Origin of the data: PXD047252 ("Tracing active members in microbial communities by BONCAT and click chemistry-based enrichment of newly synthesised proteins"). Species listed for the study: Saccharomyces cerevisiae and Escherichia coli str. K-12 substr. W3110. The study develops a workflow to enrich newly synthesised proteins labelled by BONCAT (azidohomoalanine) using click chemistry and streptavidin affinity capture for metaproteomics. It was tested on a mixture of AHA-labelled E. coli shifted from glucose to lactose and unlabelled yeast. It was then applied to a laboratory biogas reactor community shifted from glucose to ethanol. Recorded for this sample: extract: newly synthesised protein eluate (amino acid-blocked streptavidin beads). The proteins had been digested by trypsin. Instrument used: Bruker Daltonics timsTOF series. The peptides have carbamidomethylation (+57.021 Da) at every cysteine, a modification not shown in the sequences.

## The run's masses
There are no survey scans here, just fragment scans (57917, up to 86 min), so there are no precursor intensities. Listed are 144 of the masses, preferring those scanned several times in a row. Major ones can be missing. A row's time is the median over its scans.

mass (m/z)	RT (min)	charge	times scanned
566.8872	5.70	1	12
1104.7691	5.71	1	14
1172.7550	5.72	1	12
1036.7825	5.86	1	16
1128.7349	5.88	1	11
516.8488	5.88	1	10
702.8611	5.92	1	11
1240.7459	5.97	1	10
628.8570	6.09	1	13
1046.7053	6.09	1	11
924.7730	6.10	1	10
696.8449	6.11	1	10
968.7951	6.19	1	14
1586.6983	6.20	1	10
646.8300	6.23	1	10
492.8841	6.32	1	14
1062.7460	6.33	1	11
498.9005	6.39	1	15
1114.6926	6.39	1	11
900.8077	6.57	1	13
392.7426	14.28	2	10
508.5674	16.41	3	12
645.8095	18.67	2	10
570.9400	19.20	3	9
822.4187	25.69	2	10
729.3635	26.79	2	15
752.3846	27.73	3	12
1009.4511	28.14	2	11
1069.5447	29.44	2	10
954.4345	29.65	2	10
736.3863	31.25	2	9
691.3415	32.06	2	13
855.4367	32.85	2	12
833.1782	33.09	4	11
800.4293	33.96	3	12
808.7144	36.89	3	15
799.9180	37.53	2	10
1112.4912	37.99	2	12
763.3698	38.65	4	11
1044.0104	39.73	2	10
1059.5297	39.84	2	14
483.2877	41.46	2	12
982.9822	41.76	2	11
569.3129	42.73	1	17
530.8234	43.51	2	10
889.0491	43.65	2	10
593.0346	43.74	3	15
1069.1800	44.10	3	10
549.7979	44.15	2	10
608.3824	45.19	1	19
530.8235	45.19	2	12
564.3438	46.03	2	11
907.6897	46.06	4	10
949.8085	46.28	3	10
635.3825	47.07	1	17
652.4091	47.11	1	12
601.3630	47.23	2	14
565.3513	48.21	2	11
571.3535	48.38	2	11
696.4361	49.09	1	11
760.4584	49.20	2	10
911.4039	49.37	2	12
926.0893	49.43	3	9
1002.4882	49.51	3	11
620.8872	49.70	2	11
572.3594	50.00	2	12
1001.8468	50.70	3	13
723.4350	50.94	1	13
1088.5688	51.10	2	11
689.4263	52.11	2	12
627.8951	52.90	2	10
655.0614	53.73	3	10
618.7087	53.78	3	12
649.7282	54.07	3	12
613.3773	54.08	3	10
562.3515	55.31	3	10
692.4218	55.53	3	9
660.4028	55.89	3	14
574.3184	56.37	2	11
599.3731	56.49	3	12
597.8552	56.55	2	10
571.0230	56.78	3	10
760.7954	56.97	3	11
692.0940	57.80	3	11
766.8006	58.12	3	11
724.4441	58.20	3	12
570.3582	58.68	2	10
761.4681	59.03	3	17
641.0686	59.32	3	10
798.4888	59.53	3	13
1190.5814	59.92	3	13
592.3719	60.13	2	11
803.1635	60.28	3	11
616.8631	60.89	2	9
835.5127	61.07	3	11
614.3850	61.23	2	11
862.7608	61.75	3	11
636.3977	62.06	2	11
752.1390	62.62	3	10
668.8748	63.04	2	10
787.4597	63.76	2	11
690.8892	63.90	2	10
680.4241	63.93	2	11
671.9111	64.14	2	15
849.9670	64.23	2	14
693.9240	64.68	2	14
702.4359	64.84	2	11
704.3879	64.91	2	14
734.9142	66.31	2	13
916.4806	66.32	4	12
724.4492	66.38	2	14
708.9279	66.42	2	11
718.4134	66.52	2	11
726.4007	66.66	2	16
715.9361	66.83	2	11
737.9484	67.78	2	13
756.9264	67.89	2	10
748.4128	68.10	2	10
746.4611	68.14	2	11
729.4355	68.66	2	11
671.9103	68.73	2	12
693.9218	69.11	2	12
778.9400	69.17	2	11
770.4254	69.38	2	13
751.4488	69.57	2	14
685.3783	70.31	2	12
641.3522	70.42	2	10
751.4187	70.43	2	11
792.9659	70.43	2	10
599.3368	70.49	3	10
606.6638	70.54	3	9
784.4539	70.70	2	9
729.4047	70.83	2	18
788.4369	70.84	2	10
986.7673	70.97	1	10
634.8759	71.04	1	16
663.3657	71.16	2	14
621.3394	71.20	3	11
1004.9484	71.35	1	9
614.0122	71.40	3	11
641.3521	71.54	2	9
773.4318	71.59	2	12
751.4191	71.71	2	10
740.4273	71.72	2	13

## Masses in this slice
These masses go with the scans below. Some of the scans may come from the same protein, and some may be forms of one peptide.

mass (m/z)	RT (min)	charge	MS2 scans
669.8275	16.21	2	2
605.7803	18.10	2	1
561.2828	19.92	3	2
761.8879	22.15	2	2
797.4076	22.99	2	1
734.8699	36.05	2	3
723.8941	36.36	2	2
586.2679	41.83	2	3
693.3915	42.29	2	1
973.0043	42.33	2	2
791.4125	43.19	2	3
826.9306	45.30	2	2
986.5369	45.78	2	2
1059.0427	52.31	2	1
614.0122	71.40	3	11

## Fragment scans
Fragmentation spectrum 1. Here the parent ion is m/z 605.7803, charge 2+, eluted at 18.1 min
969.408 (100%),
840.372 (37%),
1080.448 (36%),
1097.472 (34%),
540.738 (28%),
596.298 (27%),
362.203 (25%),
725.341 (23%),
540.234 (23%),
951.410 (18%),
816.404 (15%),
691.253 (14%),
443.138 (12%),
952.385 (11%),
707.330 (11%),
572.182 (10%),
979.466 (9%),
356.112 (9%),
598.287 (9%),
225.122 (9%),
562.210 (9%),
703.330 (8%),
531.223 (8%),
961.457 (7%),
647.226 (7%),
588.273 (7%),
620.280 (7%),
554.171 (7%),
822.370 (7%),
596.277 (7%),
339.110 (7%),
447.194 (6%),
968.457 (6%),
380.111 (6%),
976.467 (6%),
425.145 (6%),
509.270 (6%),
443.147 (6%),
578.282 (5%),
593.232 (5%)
Annotated peaks: 969.408 y8, 840.372 y7, 1080.448 y9-NH3, 1097.472 y9, 540.738 y9-H2O++ isotope, 596.298 y5, 362.203 y3, 725.341 y6, 540.234 y9-H2O++, 951.410 y8-H2O, 952.385 y8-NH3, 707.330 y6-H2O, 225.122 b2-NH3, 822.370 y7-H2O, 509.270 y4
Sequence: LQEDESFTNK (99%)

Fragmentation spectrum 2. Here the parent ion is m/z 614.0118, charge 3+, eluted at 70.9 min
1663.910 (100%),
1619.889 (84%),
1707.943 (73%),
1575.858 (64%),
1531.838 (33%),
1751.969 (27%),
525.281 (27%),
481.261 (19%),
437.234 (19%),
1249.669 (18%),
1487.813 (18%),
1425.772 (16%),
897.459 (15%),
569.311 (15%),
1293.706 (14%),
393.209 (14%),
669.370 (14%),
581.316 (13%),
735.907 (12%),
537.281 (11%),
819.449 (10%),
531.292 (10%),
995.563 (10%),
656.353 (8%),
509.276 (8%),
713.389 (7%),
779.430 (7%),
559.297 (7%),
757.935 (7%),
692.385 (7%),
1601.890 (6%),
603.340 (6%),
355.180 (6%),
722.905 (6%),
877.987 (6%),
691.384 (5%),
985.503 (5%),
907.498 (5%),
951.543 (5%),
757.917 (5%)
Annotated peaks: no ion series assigned
Sequence: no confident match

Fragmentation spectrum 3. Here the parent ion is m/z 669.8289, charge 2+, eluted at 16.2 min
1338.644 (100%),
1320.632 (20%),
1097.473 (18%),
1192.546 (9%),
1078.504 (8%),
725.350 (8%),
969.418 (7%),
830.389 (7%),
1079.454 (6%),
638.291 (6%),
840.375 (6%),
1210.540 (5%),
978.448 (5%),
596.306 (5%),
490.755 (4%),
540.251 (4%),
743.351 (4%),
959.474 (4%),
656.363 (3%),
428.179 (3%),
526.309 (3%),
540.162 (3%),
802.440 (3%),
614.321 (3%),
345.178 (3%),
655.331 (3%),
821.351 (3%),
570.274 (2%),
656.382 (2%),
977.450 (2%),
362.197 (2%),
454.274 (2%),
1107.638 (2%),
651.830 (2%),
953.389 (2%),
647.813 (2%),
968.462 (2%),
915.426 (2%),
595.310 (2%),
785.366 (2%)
Relative to scan 1, the neutral mass is about 128.10 Da heavier. Recurring here: scan 1's y3, y5, y6, y7, y8 and y9.
Annotated peaks: 1338.644 prec, 1097.473 y9, 1192.546 b10, 1078.504 b9, 725.350 y6, 969.418 y8, 830.389 b7, 1079.454 y9-H2O, 840.375 y7, 1210.540 y10, 596.306 y5, 743.351 b6, 614.321 b5, 345.178 y3-NH3, 977.450 b8, 362.197 y3
Sequence: KLQEDESFTNK (99%)

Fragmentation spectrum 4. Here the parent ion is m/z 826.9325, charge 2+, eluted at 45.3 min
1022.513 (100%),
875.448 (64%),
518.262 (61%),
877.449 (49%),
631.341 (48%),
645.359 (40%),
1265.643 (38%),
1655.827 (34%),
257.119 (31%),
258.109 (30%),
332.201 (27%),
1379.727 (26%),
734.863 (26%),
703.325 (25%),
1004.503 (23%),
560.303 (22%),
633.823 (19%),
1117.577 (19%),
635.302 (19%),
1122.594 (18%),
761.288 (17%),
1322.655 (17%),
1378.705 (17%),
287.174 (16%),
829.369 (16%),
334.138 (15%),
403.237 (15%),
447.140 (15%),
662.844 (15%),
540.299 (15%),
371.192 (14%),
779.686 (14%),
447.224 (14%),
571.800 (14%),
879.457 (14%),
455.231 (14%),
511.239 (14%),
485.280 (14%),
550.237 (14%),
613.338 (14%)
Annotated peaks: 1022.513 y8, 875.448 y7, 518.262 b5, 631.341 b6, 645.359 y5, 1265.643 b11, 258.109 y2-NH3, 332.201 b3, 734.863 y12++, 1004.503 y8-H2O, 1117.577 y9-H2O, 1378.705 b12, 334.138 FAD internal, 403.237 b4, 371.192 y3-NH3, 447.224 LFAD internal, 879.457 b8, 613.338 b6-H2O
Sequence: ALFADLFTEKELQQ (99%)

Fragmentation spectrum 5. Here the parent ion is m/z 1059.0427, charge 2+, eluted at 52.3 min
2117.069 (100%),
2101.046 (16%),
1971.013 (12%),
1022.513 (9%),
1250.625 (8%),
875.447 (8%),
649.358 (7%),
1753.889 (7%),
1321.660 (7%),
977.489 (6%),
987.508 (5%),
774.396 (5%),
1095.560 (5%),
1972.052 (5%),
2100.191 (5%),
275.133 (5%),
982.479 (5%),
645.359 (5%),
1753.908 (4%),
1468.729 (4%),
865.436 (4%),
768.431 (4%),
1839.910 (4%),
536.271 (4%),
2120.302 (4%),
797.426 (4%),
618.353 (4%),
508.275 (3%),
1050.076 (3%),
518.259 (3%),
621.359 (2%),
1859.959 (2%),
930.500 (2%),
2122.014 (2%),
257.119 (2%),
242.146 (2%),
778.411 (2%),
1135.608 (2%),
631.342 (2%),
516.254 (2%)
Relative to scan 4, this peptide measures about 464.22 Da heavier. The peaks in common include that scan's y5, y7 and y8. Moved by the same mass: scan 4's b5 to 982.479 (b9 here), b6 to 1095.560 (b10 here).
Annotated peaks: 2117.069 prec, 1971.013 b17, 1022.513 y8, 1250.625 y10, 875.447 y7, 649.358 b6, 1321.660 y11, 977.489 b17-NH3++, 774.396 y6, 1095.560 b10, 275.133 y2, 982.479 b9, 645.359 y5, 1753.908 y15, 1468.729 y12, 865.436 b15++, 536.271 b5, 508.275 a5, 518.259 b5-H2O, 621.359 a6, 778.411 b7-H2O, 1135.608 y9, 631.342 b6-H2O
Sequence: YLSTALFADLFTEKELQQ (99%)

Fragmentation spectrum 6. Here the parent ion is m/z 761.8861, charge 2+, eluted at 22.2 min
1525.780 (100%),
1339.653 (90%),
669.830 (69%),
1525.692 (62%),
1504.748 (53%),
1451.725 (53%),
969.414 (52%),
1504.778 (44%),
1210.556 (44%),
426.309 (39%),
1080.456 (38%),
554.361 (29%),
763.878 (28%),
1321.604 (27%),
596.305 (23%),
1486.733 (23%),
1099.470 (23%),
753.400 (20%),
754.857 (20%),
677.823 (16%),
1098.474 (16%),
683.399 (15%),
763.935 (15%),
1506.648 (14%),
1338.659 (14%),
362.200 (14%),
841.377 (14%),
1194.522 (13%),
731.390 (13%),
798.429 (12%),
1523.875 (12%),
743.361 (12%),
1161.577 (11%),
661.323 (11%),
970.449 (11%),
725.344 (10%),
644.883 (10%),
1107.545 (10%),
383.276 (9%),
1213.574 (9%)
Against scan 3, this peptide measures about 184.11 Da heavier. The peaks in common include scan 3's y3, y5, y6, y8 and y10. Moved by the same mass: that scan's b5 to 798.429 (b7 here), b8 to 1161.577 (b10 here).
Annotated peaks: 669.830 y11++, 1451.725 y12, 969.414 y8, 1210.556 y10, 426.309 b4, 1080.456 y9-NH3, 554.361 b5, 1321.604 y11-NH3, 596.305 y5, 683.399 b6, 1338.659 y11, 362.200 y3, 798.429 b7, 1161.577 b10, 661.323 y11-NH3++, 725.344 y6
Sequence: ALKLQEDESFTNK (99%)

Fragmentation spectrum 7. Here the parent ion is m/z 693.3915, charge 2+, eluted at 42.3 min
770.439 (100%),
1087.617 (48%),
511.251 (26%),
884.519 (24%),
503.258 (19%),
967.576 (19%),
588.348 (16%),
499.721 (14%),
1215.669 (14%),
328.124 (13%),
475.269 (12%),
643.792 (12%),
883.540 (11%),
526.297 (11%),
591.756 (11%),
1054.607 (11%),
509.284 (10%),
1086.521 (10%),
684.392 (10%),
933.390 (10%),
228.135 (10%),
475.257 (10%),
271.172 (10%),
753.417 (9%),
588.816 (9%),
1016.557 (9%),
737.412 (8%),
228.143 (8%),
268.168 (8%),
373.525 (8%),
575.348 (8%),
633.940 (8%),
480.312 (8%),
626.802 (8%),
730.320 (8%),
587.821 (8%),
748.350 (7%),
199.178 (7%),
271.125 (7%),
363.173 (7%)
Annotated peaks: 770.439 y7, 1087.617 y10, 511.251 PANLD internal, 503.258 b6, 1215.669 y12, 475.269 a6, 883.540 y8, 684.392 prec-H2O++, 228.135 b3, 753.417 y7-NH3
Sequence: GIGAGFIPANLDLK (90%)

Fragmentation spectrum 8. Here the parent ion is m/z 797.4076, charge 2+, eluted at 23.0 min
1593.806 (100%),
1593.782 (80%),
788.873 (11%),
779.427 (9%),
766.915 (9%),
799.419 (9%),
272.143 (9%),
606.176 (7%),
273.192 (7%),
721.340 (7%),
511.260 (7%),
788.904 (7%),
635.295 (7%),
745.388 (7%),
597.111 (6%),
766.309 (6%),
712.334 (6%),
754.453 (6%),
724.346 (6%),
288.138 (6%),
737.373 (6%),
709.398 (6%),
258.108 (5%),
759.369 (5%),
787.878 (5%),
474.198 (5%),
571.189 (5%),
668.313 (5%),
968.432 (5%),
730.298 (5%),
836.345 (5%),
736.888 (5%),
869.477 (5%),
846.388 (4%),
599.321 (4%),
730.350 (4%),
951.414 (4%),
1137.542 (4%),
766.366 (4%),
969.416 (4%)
Relative to scan 6, this peptide measures about 71.04 Da heavier. Shared peaks include that scan's y8. Moved by the same mass: scan 6's b6 to 754.453 (b7 here), b7 to 869.477 (b8 here).
Annotated peaks: 1593.806 prec, 788.904 prec-NH3++, 754.453 b7, 724.346 b13++, 869.477 b8, 951.414 y8-H2O, 969.416 y8
Sequence: AALKLQEDESFTNK (70%) / other (30%)

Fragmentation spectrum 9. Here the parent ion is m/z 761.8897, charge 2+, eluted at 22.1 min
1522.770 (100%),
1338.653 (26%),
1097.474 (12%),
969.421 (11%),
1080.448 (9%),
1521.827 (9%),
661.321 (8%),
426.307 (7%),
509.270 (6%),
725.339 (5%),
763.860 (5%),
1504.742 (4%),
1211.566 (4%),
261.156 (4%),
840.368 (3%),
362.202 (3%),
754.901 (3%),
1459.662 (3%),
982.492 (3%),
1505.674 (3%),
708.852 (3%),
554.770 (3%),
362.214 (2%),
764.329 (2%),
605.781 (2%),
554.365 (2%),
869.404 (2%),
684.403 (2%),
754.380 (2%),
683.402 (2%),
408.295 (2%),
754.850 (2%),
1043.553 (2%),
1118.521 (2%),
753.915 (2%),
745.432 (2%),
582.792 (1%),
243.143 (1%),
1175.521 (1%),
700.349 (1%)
The same precursor as scan 6 and at about the same time. The peaks in common include scan 6's b4, b5, b6, y3, y6, y8 and y11.
Annotated peaks: 1522.770 prec, 1338.653 y11, 1097.474 y9, 969.421 y8, 1080.448 y9-NH3, 661.321 y11-NH3++, 426.307 b4, 509.270 y4, 725.339 y6, 261.156 y2, 840.368 y7, 362.202 y3, 605.781 y10++, 554.365 b5, 683.402 b6, 408.295 b4-H2O, 243.143 y2-H2O
Sequence: ALKLQEDESFTNK (99%)

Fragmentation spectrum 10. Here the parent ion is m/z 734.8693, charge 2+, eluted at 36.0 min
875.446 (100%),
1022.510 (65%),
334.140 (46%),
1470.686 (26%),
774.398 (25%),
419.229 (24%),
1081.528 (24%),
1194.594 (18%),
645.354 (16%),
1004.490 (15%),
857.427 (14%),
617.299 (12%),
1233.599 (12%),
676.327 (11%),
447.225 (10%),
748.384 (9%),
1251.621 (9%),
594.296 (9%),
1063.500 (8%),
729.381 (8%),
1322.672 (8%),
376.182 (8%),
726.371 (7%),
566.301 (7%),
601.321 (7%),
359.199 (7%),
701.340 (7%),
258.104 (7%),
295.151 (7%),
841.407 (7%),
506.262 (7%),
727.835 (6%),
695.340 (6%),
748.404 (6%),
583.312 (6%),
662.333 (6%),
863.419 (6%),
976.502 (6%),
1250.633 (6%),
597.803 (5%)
Against scan 4, the neutral mass is about 184.13 Da lighter. The peaks in common include that scan's y5, y7 and y8. Shifted by that mass: that scan's b5 to 334.140 (b3 here), b6 to 447.225 (b4 here), b8 to 695.340 (b6 here), b11 to 1081.528 (b9 here), b12 to 1194.594 (b10 here).
Annotated peaks: 875.446 y7, 1022.510 y8, 334.140 b3, 774.398 y6, 419.229 a4, 1081.528 b9, 1194.594 b10, 645.354 y5, 1004.490 y8-H2O, 857.427 y7-H2O, 617.299 y10-NH3++, 1233.599 y10-NH3, 447.225 b4, 594.296 b5, 1063.500 b9-H2O, 1322.672 b11, 566.301 a5, 258.104 y2-NH3, 506.262 FTEK internal, 695.340 b6, 1250.633 y10, 597.803 b10++
Sequence: FADLFTEKELQQ (99%)

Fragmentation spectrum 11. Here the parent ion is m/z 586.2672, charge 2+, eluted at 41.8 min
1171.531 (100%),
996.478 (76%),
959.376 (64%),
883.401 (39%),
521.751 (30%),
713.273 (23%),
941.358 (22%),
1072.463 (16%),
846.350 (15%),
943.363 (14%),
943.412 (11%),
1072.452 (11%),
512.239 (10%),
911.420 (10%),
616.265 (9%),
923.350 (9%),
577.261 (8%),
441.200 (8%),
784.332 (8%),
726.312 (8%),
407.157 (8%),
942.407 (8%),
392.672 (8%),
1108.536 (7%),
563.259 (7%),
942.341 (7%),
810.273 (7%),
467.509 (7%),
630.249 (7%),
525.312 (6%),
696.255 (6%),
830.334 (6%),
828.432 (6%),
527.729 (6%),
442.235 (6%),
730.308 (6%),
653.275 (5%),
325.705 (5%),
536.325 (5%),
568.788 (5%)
Annotated peaks: no ion series assigned
Sequence: no reliable match

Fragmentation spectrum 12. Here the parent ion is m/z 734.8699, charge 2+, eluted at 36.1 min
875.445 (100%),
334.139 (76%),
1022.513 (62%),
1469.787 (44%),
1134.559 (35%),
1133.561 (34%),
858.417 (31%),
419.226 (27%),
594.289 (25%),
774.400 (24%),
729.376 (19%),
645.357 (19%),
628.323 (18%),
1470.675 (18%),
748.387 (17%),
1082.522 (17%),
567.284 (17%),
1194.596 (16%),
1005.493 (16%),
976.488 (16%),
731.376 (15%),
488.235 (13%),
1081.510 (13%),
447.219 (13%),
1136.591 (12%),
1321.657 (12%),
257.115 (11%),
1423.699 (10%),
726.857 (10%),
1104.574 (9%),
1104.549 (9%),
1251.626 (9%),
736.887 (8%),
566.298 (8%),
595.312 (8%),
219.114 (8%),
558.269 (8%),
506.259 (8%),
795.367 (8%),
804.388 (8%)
Same precursor as scan 10 and at about the same time. The peaks in common include that scan's b4, b5, b9, b10, y5, y6, y7 and y8.
Annotated peaks: 875.445 y7, 334.139 b3, 1022.513 y8, 858.417 y7-NH3, 419.226 a4, 594.289 b5, 774.400 y6, 645.357 y5, 628.323 y5-NH3, 1082.522 b9 isotope, 1194.596 b10, 1005.493 y8-NH3, 488.235 TEKE internal, 1081.510 b9, 447.219 b4, 1321.657 y11, 566.298 a5, 219.114 b2, 506.259 FTEK internal
Sequence: FADLFTEKELQQ (99%)

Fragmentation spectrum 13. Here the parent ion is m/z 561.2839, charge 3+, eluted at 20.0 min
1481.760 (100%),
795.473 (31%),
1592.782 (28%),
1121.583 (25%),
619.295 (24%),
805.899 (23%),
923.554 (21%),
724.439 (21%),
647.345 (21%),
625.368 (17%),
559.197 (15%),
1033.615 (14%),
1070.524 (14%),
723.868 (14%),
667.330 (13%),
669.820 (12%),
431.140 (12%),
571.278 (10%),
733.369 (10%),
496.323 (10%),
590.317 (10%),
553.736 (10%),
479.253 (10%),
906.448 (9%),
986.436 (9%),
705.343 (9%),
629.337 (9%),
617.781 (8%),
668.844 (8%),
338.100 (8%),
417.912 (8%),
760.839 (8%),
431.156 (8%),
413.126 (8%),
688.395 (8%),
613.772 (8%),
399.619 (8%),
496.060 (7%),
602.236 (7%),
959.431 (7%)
Annotated peaks: 1481.760 y13, 795.473 y7, 1592.782 y14-H2O, 805.899 y14++, 923.554 y8, 724.439 y6, 625.368 y5, 1033.615 y9-H2O, 431.140 EGED internal, 496.323 y4
Sequence: AEGEDEQKAVEHLVK (99%)

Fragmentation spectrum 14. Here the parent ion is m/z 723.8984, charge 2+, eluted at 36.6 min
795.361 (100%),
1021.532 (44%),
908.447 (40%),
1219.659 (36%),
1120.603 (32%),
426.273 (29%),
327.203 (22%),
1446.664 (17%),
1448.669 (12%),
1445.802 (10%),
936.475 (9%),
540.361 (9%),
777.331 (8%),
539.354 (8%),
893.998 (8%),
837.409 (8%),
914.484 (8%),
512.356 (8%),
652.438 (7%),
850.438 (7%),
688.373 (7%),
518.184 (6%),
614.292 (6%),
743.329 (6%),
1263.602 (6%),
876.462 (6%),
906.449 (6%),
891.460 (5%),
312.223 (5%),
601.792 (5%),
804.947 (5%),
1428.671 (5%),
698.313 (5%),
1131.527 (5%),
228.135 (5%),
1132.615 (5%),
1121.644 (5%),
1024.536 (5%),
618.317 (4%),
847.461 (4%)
Annotated peaks: 795.361 y7, 1021.532 y9, 908.447 y8, 1219.659 y11, 1120.603 y10, 426.273 b4, 327.203 b3, 539.354 b5, 652.438 b6, 614.292 PSSGER internal, 698.313 y6, 228.135 b2
Sequence: NIVVILPSSGERY (99%)

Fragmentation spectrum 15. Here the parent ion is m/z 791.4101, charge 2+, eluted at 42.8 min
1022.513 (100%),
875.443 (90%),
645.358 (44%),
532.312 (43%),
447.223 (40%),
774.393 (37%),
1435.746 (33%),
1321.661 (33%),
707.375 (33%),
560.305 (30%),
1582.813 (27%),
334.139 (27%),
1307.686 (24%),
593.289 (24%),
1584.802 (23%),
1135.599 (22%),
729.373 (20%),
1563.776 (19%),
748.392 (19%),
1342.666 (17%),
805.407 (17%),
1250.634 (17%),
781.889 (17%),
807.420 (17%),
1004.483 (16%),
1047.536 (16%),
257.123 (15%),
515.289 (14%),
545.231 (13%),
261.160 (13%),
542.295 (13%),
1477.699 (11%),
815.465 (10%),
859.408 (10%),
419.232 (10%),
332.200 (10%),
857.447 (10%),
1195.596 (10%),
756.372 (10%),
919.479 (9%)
Relative to scan 4, the neutral mass is about 71.04 Da lighter. Recurring here: that scan's y5, y7 and y8. Moved by the same mass: scan 4's b3 to 261.160 (b2 here), b4 to 332.200 (b3 here), b5 to 447.223 (b4 here), b6 to 560.305 (b5 here), b12 to 1307.686 (b11 here).
Annotated peaks: 1022.513 y8, 875.443 y7, 645.358 y5, 532.312 a5, 447.223 b4, 774.393 y6, 1435.746 b12, 1321.661 y11, 707.375 b6, 560.305 b5, 334.139 FAD internal, 1307.686 b11, 1135.599 y9, 1250.634 y10, 257.123 y2-H2O, 261.160 b2, 542.295 b5-H2O, 332.200 b3
Sequence: LFADLFTEKELQQ (99%)

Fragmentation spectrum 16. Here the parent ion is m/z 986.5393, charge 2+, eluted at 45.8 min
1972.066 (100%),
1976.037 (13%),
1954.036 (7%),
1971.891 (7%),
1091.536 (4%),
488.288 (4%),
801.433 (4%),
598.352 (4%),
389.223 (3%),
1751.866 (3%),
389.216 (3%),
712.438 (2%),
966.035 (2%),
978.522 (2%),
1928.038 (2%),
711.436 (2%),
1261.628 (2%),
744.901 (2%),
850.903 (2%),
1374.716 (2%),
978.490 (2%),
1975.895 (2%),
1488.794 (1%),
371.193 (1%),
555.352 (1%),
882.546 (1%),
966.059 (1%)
Annotated peaks: 1972.066 prec, 1091.536 y10, 801.433 y15++, 598.352 b5, 711.436 b6, 1261.628 y12, 1374.716 y13, 371.193 b3
Sequence: (+43.01)-LVDKVIGITNEEAISTAR (35%) / other (65%)

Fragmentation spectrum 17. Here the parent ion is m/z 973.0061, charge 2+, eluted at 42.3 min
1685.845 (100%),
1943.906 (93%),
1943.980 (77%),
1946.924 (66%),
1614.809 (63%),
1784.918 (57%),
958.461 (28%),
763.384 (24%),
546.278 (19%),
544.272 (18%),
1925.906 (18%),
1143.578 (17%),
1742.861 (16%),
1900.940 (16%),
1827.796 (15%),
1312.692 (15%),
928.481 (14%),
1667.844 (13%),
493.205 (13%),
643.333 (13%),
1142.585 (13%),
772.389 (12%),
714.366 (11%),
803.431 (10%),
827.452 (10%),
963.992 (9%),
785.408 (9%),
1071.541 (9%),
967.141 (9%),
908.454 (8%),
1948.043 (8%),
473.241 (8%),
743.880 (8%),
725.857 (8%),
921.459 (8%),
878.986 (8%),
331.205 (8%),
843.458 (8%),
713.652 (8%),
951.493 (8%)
Annotated peaks: 1685.845 b17, 1614.809 b16, 1784.918 b18, 958.461 b8, 763.384 b15-H2O++, 1312.692 b12, 928.481 b19++, 1667.844 b17-H2O, 1142.585 b10, 772.389 b15++, 803.431 y10, 963.992 prec-H2O++, 785.408 y10-H2O, 1071.541 b9, 743.880 b14++
Sequence: RLMEEEGILAGISSGAAVAA (99%)

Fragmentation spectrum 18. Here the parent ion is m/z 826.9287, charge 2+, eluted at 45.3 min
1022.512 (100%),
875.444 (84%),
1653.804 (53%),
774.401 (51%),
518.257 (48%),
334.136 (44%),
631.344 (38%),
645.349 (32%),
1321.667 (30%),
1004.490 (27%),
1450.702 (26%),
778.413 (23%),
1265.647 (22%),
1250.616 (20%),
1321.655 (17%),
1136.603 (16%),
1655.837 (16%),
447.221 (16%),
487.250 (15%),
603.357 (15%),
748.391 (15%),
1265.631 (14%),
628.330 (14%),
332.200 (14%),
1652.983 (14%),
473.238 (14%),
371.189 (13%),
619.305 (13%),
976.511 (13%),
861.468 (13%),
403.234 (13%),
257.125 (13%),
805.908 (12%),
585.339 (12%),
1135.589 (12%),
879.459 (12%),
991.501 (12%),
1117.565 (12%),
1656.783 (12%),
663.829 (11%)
The same precursor as scan 4 and at about the same time. The peaks in common include scan 4's b4, b5, b6, b8, b11, y5, y7 and y8.
Annotated peaks: 1022.512 y8, 875.444 y7, 774.401 y6, 518.257 b5, 631.344 b6, 645.349 y5, 1321.667 y11, 1004.490 y8-H2O, 1450.702 y12-H2O, 778.413 b7, 1265.647 b11, 1250.616 y10, 1136.603 b10, 447.221 LFAD internal, 628.330 y5-NH3, 332.200 b3, 371.189 y3-NH3, 403.234 b4, 257.125 y2-H2O, 1135.589 y9, 879.459 b8
Sequence: ALFADLFTEKELQQ (99%)

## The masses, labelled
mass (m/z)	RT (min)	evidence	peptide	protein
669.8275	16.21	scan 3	KLQEDESFTNK	cysK
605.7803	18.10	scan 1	LQEDESFTNK	cysK
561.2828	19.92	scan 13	AEGEDEQKAVEHLVK	ptsH
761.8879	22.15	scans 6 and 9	ALKLQEDESFTNK	cysK
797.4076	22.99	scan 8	AALKLQEDESFTNK (uncertain)	cysK, if the peptide is right
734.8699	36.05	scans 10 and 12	FADLFTEKELQQ	cysK
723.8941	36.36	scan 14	NIVVILPSSGERY	cysK
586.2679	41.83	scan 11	unknown	-
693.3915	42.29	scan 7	GIGAGFIPANLDLK	cysK
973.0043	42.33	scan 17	RLMEEEGILAGISSGAAVAA	cysK
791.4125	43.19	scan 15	LFADLFTEKELQQ	cysK
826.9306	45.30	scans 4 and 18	ALFADLFTEKELQQ	cysK
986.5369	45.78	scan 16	(+43.01)-LVDKVIGITNEEAISTAR (only a guess)	cysK, if the peptide is right
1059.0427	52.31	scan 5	YLSTALFADLFTEKELQQ	cysK
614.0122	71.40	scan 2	unknown	-

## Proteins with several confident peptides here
- Scans 1, 3, 4, 5, 6, 7, 9, 10, 12, 14, 15, 17 and 18: 10 peptides of Cysteine synthase A (cysK, P0ABK6). These scans cover residues 229-242 and 261-323 of its 323 residues. Scans 8 and 16 may belong here too.